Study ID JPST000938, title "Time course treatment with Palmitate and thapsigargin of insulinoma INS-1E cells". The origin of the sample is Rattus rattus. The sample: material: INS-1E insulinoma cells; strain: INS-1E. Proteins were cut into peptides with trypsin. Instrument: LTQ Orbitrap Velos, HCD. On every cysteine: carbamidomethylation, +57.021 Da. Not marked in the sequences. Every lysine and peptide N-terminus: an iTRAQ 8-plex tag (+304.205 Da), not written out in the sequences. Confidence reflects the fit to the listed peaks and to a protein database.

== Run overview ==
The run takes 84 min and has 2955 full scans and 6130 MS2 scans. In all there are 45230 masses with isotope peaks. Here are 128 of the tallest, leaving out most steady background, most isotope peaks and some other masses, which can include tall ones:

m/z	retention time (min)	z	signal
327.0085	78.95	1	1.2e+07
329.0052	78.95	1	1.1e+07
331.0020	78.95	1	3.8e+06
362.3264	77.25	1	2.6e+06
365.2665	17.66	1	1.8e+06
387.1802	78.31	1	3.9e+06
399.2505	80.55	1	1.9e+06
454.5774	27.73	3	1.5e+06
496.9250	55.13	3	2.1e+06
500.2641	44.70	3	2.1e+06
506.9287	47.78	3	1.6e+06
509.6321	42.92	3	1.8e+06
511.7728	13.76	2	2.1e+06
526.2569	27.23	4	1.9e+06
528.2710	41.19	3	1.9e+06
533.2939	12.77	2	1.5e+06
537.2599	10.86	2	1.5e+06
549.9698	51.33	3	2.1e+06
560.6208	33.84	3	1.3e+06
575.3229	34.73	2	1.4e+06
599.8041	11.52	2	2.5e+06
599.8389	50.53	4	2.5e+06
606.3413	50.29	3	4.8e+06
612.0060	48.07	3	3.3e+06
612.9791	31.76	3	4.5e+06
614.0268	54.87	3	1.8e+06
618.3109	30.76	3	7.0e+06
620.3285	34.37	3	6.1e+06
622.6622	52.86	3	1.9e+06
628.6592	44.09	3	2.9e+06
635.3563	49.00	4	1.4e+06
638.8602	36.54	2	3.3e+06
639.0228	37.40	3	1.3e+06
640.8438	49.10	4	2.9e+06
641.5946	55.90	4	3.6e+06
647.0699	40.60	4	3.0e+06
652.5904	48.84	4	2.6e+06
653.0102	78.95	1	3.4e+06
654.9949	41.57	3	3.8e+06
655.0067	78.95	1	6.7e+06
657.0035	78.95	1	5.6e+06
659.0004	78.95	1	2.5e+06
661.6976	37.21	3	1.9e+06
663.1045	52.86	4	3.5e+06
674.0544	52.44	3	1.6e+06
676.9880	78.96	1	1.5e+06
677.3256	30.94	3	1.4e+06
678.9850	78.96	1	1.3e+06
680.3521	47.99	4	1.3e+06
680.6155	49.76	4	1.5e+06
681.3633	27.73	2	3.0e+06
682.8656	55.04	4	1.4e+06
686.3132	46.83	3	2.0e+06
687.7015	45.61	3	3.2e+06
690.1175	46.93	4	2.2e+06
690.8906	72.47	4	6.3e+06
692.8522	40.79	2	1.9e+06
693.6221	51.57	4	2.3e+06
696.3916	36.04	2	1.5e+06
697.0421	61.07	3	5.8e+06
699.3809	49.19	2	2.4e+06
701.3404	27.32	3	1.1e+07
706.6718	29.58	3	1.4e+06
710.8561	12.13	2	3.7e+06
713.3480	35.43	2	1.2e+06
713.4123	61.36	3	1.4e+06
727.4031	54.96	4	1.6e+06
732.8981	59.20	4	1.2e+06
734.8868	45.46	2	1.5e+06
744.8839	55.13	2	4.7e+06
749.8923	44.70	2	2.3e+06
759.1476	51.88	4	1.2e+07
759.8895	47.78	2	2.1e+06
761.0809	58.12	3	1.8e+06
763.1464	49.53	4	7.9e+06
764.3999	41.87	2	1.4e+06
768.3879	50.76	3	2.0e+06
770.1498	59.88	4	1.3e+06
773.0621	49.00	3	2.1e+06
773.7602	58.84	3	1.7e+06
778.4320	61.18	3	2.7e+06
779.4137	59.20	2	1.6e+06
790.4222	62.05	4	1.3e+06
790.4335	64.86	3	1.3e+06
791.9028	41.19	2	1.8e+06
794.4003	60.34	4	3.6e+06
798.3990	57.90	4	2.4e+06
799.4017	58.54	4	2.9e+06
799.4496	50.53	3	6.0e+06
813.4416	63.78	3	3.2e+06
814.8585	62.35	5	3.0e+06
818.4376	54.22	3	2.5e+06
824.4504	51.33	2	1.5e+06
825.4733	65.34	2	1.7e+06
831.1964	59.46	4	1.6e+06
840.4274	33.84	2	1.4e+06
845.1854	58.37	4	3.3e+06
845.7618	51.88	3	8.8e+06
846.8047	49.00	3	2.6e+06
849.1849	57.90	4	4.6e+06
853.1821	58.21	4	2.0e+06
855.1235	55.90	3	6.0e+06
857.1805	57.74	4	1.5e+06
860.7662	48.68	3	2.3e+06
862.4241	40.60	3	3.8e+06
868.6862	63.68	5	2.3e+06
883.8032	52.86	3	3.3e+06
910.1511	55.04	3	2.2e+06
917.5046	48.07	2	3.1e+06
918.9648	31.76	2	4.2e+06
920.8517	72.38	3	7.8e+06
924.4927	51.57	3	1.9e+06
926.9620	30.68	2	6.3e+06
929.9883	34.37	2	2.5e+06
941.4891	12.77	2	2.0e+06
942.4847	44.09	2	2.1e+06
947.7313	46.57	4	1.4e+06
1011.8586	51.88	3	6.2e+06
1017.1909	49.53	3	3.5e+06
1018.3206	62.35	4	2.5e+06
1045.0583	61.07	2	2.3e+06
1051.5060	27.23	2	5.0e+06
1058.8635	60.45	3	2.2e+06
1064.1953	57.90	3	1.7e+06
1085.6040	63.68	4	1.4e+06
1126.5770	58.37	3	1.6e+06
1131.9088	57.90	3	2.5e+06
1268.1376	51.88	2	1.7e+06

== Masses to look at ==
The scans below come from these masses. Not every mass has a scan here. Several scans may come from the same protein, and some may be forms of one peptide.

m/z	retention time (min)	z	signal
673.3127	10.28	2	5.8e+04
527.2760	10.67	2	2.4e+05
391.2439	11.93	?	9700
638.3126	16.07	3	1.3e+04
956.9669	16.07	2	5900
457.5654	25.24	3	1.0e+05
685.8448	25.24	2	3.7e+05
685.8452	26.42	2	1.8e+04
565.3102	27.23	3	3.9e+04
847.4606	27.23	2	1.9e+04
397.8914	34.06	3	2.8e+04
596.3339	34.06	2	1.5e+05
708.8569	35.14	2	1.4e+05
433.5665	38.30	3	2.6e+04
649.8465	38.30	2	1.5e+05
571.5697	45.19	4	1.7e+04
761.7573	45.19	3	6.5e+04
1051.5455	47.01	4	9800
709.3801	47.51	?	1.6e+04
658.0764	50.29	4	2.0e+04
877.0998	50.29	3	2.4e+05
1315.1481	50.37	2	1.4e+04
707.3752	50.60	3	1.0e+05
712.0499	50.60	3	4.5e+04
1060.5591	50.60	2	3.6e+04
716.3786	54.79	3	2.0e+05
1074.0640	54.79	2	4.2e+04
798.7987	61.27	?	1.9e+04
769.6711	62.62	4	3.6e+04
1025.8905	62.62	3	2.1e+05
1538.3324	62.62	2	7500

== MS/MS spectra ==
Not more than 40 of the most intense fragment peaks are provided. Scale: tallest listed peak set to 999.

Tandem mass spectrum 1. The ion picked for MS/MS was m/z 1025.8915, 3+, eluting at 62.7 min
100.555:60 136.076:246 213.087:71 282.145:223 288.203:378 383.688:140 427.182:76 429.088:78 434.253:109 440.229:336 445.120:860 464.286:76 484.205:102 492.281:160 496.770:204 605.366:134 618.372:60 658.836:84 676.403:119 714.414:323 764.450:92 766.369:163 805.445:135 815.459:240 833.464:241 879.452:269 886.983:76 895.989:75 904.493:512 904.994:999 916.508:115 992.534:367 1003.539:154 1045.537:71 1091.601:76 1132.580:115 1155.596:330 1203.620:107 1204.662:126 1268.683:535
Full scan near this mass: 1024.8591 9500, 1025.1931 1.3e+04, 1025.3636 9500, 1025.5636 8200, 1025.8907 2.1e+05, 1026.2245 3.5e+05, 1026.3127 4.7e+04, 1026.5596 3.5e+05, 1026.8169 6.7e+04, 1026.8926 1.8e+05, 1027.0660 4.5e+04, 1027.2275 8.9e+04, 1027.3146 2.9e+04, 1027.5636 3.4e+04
Proposed peptide: EGM(ox)QLIYLPPSPLLAESTTPITDIR - 0.99
Fragment matches: 904.994 (y17(2+) iso1), 1268.683 (b8), 904.493 (y17(2+)), 288.203 (y2), 992.534 (b6), 1155.596 (b7), 714.414 (y6), 879.452 (b5), 136.076 (imm Y), 815.459 (y7), 282.145 (PPS internal), 766.369 (b4), 492.281 (PPSPL internal), 1003.539 (y9), 605.366 (PPSPLL internal), 916.508 (y8), 1132.580 (y10), 434.253 (b1), 1203.620 (y11), 1091.601 (b7-CH4SO)

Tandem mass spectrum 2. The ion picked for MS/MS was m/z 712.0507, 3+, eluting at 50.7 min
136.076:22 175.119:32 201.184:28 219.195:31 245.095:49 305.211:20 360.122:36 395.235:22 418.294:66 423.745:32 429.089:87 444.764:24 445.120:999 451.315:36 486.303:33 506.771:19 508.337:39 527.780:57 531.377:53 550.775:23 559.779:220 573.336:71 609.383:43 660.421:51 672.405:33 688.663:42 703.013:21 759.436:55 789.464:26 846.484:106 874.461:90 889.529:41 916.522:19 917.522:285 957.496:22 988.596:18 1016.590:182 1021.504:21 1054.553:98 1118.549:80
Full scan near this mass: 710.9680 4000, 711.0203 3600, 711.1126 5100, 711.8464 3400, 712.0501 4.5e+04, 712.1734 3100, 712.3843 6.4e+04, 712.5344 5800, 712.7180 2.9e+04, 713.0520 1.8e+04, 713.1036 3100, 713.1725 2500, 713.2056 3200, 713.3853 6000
Proposed peptide: LLEEGAVPM(ox)DSVSPTLR - 0.99
Fragment matches: 917.522 (b6), 559.779 (y10(2+)), 1016.590 (b7), 846.484 (b5), 1054.553 (y10-CH4SO), 874.461 (y8), 1118.549 (y10), 573.336 (y5), 418.294 (b1), 527.780 (y10-CH4SO(2+)), 759.436 (y7), 531.377 (b2), 660.421 (b3), 245.095 (PM(ox) internal), 889.529 (a6), 360.122 (PM(ox)D internal), 672.405 (y6), 486.303 (y4), 175.119 (y1), 789.464 (b4), 550.775 (y10-H2O(2+)), 957.496 (y9-CH4SO), 1021.504 (y9), 305.211 (cleaved tag), 988.596 (a7)

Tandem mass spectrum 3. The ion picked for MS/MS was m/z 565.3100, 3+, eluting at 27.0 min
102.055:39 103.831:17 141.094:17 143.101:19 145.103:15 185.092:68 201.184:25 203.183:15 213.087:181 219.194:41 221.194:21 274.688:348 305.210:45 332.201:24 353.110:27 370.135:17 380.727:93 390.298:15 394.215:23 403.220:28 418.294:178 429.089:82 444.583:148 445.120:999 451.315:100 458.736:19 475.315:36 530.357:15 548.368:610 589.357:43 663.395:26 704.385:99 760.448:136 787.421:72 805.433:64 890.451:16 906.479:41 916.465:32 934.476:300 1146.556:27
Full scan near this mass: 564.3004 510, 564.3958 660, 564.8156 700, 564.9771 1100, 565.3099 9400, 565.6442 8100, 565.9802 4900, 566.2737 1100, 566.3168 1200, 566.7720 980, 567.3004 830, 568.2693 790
Proposed peptide: IGNDTEPDPK - 0.99
Fragment matches: 548.368 (y2), 274.688 (y2(2+)), 934.476 (b6), 213.087 (PD internal), 418.294 (b1), 760.448 (y4), 451.315 (y1), 704.385 (b4), 380.727 (y4(2+)), 787.421 (b5-H2O), 185.092 (PD-CO internal), 805.433 (b5), 305.210 (cleaved tag), 589.357 (b3), 906.479 (a6), 102.055 (imm E), 475.315 (b2), 916.465 (b6-H2O), 1146.556 (b8), 663.395 (y3), 332.201 (y3(2+)), 530.357 (y2-H2O), 390.298 (a1)

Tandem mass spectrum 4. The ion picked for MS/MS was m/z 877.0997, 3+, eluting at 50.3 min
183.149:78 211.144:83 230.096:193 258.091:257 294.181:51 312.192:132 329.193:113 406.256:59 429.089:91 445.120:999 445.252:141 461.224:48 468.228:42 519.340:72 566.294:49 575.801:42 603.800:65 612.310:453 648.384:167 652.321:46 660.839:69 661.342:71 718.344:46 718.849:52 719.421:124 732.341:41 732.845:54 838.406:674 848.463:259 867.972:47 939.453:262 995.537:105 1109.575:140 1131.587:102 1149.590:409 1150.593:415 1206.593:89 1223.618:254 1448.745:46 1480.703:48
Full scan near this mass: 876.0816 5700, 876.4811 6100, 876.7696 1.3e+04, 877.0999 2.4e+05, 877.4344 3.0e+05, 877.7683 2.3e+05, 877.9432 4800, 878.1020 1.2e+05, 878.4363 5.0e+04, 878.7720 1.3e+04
Proposed peptide: TLEAEFNNPCPLTPEPGEGPR - 0.99
Fragment matches: 838.406 (y8), 612.310 (y6), 1150.593 (y11 iso1), 1149.590 (y11), 939.453 (y9), 848.463 (b5), 258.091 (PC internal), 1223.618 (b8), 230.096 (PC-CO internal), 648.384 (b3), 1109.575 (b7), 312.192 (PLT internal), 719.421 (b4), 329.193 (y3), 995.537 (b6), 1131.587 (y11-H2O), 1206.593 (b8-NH3), 211.144 (PL internal), 183.149 (PL-CO internal), 519.340 (b2), 406.256 (b1), 294.181 (PLT-H2O internal), 566.294 (y11-H2O(2+)), 461.224 (y9-H2O(2+)), 1480.703 (b10), 468.228 (PCPL internal)

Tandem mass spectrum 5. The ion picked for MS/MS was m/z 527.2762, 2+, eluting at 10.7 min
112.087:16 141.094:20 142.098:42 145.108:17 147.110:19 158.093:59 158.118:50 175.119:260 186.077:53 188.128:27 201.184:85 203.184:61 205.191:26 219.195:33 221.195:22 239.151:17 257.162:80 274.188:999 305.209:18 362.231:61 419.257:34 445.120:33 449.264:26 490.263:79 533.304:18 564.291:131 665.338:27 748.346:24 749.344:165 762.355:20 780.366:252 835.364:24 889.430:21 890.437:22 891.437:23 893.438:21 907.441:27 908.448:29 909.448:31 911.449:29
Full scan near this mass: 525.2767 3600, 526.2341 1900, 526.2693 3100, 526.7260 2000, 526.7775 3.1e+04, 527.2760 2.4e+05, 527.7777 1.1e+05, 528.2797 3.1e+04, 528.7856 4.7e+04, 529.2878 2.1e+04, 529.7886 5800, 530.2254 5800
Proposed peptide: GSDTDVR - 0.99
Fragment matches: 274.188 (y2), 175.119 (y1), 780.366 (b5), 564.291 (b3), 257.162 (y2-NH3), 490.263 (y4), 362.231 (b1), 158.093 (y1-NH3), 665.338 (b4), 449.264 (b2), 762.355 (b5-H2O), 305.209 (cleaved tag), 112.087 (imm R-NH3)

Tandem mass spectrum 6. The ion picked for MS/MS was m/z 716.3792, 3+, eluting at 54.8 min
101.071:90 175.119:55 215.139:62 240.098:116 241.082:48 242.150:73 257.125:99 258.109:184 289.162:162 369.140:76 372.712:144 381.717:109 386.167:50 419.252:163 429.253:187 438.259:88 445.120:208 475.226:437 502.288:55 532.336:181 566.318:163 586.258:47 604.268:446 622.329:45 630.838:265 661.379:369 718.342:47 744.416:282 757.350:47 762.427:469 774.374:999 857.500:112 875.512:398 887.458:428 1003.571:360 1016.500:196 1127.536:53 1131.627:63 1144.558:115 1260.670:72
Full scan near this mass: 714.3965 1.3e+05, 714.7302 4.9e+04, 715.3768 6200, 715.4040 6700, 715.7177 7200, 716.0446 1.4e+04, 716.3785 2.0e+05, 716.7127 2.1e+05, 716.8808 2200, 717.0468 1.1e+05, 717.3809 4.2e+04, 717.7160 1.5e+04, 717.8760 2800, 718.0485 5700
Proposed peptide: NLETLQQELGIEGENR - 0.99
Fragment matches: 774.374 (y7), 762.427 (b4), 604.268 (y5), 475.226 (y4), 887.458 (y8), 875.512 (b5), 661.379 (b3), 1003.571 (b6), 744.416 (b4-H2O), 1016.500 (y9), 258.109 (QE internal), 532.336 (b2), 419.252 (b1), 289.162 (y2), 240.098 (QE-H2O internal), 1144.558 (y10), 857.500 (b5-H2O), 257.125 (QQ internal), 101.071 (imm Q), 242.150 (LQ internal), 1260.670 (b8), 1131.627 (b7), 215.139 (TL internal), 175.119 (y1), 1127.536 (y10-NH3), 386.167 (QQE internal), 586.258 (y5-H2O), 757.350 (y7-NH3)

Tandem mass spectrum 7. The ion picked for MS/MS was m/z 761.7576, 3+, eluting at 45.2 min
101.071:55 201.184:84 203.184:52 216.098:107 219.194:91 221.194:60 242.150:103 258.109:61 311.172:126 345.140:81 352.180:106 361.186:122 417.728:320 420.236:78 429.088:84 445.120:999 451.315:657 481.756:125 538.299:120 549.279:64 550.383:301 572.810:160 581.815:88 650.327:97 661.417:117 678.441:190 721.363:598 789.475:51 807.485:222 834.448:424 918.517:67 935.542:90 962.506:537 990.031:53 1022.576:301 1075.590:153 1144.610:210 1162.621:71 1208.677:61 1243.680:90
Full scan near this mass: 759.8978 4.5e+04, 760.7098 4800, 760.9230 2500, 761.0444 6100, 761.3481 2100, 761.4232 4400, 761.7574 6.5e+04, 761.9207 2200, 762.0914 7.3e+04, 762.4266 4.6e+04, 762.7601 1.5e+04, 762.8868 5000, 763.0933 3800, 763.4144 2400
Proposed peptide: DETALQLSVSQEQVK - 0.99
Fragment matches: 451.315 (y1), 721.363 (b4), 962.506 (b6), 834.448 (b5), 1022.576 (y6), 550.383 (y2), 807.485 (y4), 1144.610 (b8-H2O), 678.441 (y3), 1075.590 (b7), 661.417 (y3-NH3), 216.098 (SQ internal), 242.150 (LQ internal), 650.327 (b3), 1243.680 (b9-H2O), 935.542 (y5), 345.140 (SQE internal), 420.236 (b1), 1162.621 (b8), 918.517 (y5-NH3), 549.279 (b2), 1208.677 (y8), 258.109 (QE internal), 101.071 (imm Q), 789.475 (y4-H2O)

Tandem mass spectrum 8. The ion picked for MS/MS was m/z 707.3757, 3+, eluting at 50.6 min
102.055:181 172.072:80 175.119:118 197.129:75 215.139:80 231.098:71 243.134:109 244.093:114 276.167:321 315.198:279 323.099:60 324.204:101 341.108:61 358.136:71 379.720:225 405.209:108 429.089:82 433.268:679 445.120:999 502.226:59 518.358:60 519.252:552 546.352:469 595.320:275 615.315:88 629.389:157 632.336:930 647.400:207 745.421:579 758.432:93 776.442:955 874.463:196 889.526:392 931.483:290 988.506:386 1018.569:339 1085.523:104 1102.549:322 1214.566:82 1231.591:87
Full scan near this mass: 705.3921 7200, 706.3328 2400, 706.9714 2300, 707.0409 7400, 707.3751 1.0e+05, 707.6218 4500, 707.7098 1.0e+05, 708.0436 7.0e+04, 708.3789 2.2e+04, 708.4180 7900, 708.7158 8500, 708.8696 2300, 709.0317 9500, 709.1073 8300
Proposed peptide: QITELENGGEILNETR - 0.99
Fragment matches: 776.442 (b4), 632.336 (y5), 433.268 (b1), 745.421 (y6), 519.252 (y4), 546.352 (b2), 889.526 (b5), 988.506 (y9), 1018.569 (b6), 1102.549 (y10), 276.167 (y2), 931.483 (y8), 647.400 (b3), 874.463 (y7), 102.055 (imm E), 629.389 (b3-H2O), 175.119 (y1), 244.093 (EN internal), 243.134 (EL internal), 405.209 (y3), 1085.523 (y10-NH3), 758.432 (b4-H2O), 615.315 (y5-NH3), 1231.591 (y11), 1214.566 (y11-NH3), 172.072 (NG internal), 215.139 (IT internal), 197.129 (IT-H2O internal), 358.136 (ENGG internal), 231.098 (TE internal), 518.358 (a2), 502.226 (y4-NH3)

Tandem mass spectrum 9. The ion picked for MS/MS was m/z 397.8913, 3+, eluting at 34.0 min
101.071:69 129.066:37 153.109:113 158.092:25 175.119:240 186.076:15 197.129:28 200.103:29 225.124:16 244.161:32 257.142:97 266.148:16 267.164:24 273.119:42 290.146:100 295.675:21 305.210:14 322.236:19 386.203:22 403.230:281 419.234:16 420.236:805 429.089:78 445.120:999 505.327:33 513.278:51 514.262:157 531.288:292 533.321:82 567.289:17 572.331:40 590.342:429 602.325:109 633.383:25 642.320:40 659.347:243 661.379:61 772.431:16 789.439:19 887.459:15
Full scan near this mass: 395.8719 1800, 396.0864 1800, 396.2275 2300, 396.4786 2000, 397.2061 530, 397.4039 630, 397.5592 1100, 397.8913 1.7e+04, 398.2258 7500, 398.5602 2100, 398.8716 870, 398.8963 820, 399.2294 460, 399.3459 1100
Proposed peptide: DLGAQLDR - 0.99
Fragment matches: 420.236 (b1), 590.342 (b3), 531.288 (y4), 403.230 (y3), 659.347 (y6), 175.119 (y1), 514.262 (y4-NH3), 602.325 (y5), 290.146 (y2), 257.142 (y4-H2O(2+)), 533.321 (b2), 101.071 (imm Q), 661.379 (b4), 513.278 (y4-H2O), 273.119 (y2-NH3), 572.331 (b3-H2O), 642.320 (y6-NH3), 129.066 (GA internal), 505.327 (a2), 200.103 (AQ internal), 158.092 (y1-NH3), 633.383 (a4), 386.203 (y3-NH3), 789.439 (b5), 266.148 (y4(2+)), 772.431 (y7), 305.210 (cleaved tag)

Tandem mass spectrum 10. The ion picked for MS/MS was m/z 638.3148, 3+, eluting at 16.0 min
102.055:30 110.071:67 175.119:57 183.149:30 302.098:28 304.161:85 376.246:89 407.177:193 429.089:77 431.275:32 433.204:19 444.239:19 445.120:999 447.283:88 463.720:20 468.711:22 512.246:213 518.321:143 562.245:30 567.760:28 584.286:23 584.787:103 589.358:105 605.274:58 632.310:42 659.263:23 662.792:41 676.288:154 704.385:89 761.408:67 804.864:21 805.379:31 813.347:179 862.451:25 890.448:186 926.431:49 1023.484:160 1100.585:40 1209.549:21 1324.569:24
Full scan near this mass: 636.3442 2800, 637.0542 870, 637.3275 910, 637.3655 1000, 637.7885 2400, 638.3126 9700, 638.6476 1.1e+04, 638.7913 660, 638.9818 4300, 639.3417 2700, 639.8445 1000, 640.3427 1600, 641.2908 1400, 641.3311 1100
Proposed peptide: AAAADGEPLHNEEER - 0.99
Fragment matches: 512.246 (y8(2+)), 407.177 (y6(2+)), 890.448 (b7), 813.347 (y6), 1023.484 (y8), 676.288 (y5), 518.321 (b3), 589.358 (b4), 704.385 (b5), 376.246 (b1), 447.283 (b2), 304.161 (y2), 110.071 (imm H), 761.408 (b6), 605.274 (y10(2+)), 175.119 (y1), 926.431 (y7), 632.310 (parent-H2O(3+)), 662.792 (y11(2+)), 1100.585 (b9), 805.379 (b13(2+)), 562.245 (y4), 102.055 (imm E), 302.098 (DGE internal), 567.760 (y9-H2O(2+)), 862.451 (a7), 1324.569 (y11), 659.263 (y5-NH3), 1209.549 (y10), 463.720 (y7(2+)), 433.204 (y3)

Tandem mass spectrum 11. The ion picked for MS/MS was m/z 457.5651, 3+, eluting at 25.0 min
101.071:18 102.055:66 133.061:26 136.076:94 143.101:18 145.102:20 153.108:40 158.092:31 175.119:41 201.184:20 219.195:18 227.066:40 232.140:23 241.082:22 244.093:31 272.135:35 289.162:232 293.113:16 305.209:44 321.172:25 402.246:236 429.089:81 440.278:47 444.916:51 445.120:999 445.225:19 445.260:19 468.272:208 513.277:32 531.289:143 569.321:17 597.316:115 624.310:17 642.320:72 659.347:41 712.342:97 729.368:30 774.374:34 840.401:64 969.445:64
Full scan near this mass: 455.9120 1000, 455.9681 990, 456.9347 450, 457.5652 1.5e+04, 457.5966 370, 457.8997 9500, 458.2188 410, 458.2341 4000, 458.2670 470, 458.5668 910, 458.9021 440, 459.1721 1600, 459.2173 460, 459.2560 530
Proposed peptide: YEDQELGGR - 0.99
Fragment matches: 402.246 (y4), 289.162 (y3), 468.272 (b1), 531.289 (y5), 597.316 (b2), 712.342 (b3), 136.076 (imm Y), 642.320 (y6-NH3), 102.055 (imm E), 969.445 (b5), 840.401 (b4), 440.278 (a1), 305.209 (cleaved tag), 659.347 (y6), 175.119 (y1), 272.135 (y3-NH3), 774.374 (y7), 513.277 (y5-H2O), 158.092 (y1-NH3), 244.093 (DQ internal), 321.172 (y6-H2O(2+)), 232.140 (y2), 101.071 (imm Q), 569.321 (a2)

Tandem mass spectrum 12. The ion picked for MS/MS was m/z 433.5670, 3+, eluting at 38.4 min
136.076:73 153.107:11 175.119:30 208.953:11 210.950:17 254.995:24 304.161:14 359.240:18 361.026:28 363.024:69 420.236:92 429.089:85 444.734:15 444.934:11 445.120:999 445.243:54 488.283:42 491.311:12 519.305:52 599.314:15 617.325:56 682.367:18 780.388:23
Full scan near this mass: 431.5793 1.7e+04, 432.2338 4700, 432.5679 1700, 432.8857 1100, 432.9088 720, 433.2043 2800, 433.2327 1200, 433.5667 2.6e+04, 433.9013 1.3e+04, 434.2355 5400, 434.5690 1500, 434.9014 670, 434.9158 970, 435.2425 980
Proposed peptide: DVYEEAIR - 0.99
Fragment matches: 420.236 (b1), 136.076 (imm Y), 617.325 (y5), 519.305 (b2), 488.283 (y4), 175.119 (y1), 780.388 (y6), 359.240 (y3), 682.367 (b3), 599.314 (y5-H2O), 491.311 (a2)

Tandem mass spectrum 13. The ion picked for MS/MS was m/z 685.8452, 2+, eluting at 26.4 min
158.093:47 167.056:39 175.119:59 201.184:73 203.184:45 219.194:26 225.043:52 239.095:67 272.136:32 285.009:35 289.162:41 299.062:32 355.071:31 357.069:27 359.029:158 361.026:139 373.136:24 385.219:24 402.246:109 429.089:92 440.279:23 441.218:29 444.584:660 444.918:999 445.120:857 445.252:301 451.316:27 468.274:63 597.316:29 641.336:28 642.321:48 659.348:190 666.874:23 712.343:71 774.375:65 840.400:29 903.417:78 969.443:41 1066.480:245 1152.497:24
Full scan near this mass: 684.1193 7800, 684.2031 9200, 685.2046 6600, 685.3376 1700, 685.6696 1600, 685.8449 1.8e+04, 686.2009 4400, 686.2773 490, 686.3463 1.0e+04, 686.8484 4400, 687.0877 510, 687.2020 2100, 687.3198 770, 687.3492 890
Same neutral mass as scan 11, in a different charge state. The peaks in common include scan 11's b3, b4, b5, y1, y3, y4, y6 and y7.
Proposed peptide: YEDQELGGR - 0.99
Fragment matches: 659.348 (y6), 402.246 (y4), 903.417 (y8), 712.343 (b3), 774.375 (y7), 468.274 (b1), 175.119 (y1), 642.321 (y6-NH3), 158.093 (y1-NH3), 289.162 (y3), 969.443 (b5), 272.136 (y3-NH3), 597.316 (b2), 840.400 (b4), 641.336 (y6-H2O), 385.219 (y4-NH3), 440.279 (a1)

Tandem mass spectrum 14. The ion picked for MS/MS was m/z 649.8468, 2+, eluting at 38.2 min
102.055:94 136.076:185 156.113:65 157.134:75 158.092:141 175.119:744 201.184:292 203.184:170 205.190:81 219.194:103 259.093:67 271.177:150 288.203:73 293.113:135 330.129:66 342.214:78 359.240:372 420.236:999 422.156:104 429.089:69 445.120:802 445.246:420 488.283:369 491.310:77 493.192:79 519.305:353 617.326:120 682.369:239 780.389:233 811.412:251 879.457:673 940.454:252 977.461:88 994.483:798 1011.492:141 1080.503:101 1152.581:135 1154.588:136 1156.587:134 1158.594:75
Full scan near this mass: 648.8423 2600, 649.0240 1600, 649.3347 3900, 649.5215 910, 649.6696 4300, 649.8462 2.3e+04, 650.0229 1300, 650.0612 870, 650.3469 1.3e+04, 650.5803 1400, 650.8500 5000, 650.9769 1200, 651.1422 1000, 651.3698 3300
Same neutral mass as scan 12, at another charge and at about the same time. Recurring here: scan 12's b1, b2, b3, y1, y3, y4, y5 and y6.
Proposed peptide: DVYEEAIR - 0.99
Fragment matches: 420.236 (b1), 175.119 (y1), 879.457 (y7), 359.240 (y3), 488.283 (y4), 519.305 (b2), 940.454 (b5), 811.412 (b4), 682.369 (b3), 780.389 (y6), 136.076 (imm Y), 271.177 (y2-NH3), 1011.492 (b6), 158.092 (y1-NH3), 293.113 (YE internal), 617.326 (y5), 422.156 (YEE internal), 102.055 (imm E), 493.192 (YEEA internal), 342.214 (y3-NH3), 491.310 (a2), 288.203 (y2), 259.093 (EE internal), 330.129 (EEA internal)

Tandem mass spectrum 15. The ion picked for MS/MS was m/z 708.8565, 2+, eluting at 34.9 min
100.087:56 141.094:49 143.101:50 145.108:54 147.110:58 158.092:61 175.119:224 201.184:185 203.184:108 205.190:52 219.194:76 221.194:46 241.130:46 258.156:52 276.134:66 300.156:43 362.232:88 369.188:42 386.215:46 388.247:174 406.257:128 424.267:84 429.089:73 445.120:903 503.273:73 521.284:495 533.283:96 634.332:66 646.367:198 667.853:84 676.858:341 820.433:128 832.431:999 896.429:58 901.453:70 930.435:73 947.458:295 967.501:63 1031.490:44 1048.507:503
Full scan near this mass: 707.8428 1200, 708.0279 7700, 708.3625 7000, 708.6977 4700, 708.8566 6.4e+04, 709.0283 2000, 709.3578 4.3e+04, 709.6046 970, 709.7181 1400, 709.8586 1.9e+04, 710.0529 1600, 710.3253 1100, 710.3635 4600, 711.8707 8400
Proposed peptide: no confident match

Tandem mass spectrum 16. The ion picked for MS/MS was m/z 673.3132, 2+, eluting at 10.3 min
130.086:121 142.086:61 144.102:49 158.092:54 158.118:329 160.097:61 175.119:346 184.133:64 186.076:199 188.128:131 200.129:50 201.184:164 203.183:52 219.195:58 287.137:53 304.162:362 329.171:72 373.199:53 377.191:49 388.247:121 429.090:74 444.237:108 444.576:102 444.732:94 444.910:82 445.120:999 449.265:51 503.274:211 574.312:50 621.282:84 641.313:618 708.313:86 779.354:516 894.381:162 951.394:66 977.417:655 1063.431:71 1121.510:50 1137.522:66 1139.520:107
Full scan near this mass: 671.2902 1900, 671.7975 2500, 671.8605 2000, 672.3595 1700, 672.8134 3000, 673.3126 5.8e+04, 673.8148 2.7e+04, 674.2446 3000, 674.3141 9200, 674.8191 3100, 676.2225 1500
Proposed peptide: M(ox)DASSTEER - 0.99
Fragment matches: 641.313 (parent-CH4SO(2+)), 779.354 (y7), 304.162 (y2), 175.119 (y1), 503.274 (b2-CH4SO), 894.381 (y8), 708.313 (y6), 621.282 (y5), 158.092 (y1-NH3), 287.137 (y2-NH3), 574.312 (b3-CH4SO)

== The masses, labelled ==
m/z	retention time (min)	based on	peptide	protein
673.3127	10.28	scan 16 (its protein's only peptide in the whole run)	M(ox)DASSTEER	Scgn (rests on one peptide)
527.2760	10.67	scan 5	GSDTDVR	Rock2
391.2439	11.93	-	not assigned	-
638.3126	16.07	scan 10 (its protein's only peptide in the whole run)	AAAADGEPLHNEEER	Ddrgk1 (rests on one peptide)
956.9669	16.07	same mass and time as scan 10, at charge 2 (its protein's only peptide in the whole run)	AAAADGEPLHNEEER	Ddrgk1 (rests on one peptide)
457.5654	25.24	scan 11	YEDQELGGR	Baz1b
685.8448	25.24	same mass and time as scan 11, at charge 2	YEDQELGGR	Baz1b
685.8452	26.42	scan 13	YEDQELGGR	Baz1b
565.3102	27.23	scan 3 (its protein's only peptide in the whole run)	IGNDTEPDPK	Ddx18 (rests on one peptide)
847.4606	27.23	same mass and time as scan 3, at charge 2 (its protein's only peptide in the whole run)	IGNDTEPDPK	Ddx18 (rests on one peptide)
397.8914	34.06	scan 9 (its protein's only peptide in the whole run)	DLGAQLDR	Acap2 (rests on one peptide)
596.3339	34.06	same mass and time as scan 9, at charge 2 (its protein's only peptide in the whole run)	DLGAQLDR	Acap2 (rests on one peptide)
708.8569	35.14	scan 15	not assigned	-
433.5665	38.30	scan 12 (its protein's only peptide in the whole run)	DVYEEAIR	Xab2 (rests on one peptide)
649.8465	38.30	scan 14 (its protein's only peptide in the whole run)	DVYEEAIR	Xab2 (rests on one peptide)
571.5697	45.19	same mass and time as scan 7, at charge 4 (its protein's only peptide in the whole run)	DETALQLSVSQEQVK	Trip11 (rests on one peptide)
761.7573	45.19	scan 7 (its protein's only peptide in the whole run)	DETALQLSVSQEQVK	Trip11 (rests on one peptide)
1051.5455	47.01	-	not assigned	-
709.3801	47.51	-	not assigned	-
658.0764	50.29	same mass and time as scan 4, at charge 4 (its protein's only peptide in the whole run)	TLEAEFNNPCPLTPEPGEGPR	Shtn1 (rests on one peptide)
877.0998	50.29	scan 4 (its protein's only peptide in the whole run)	TLEAEFNNPCPLTPEPGEGPR	Shtn1 (rests on one peptide)
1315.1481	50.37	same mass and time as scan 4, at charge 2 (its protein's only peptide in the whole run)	TLEAEFNNPCPLTPEPGEGPR	Shtn1 (rests on one peptide)
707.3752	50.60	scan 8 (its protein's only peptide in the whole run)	QITELENGGEILNETR	Gatb (rests on one peptide)
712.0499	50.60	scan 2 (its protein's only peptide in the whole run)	LLEEGAVPM(ox)DSVSPTLR	Wdfy3 (rests on one peptide)
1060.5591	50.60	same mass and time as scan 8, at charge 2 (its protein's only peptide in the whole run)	QITELENGGEILNETR	Gatb (rests on one peptide)
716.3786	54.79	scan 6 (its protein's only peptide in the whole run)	NLETLQQELGIEGENR	Afg3l2 (rests on one peptide)
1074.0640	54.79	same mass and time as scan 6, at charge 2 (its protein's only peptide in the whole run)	NLETLQQELGIEGENR	Afg3l2 (rests on one peptide)
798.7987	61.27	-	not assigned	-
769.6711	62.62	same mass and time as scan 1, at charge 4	EGM(ox)QLIYLPPSPLLAESTTPITDIR	Nrdc
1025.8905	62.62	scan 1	EGM(ox)QLIYLPPSPLLAESTTPITDIR	Nrdc
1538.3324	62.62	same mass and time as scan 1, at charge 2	EGM(ox)QLIYLPPSPLLAESTTPITDIR	Nrdc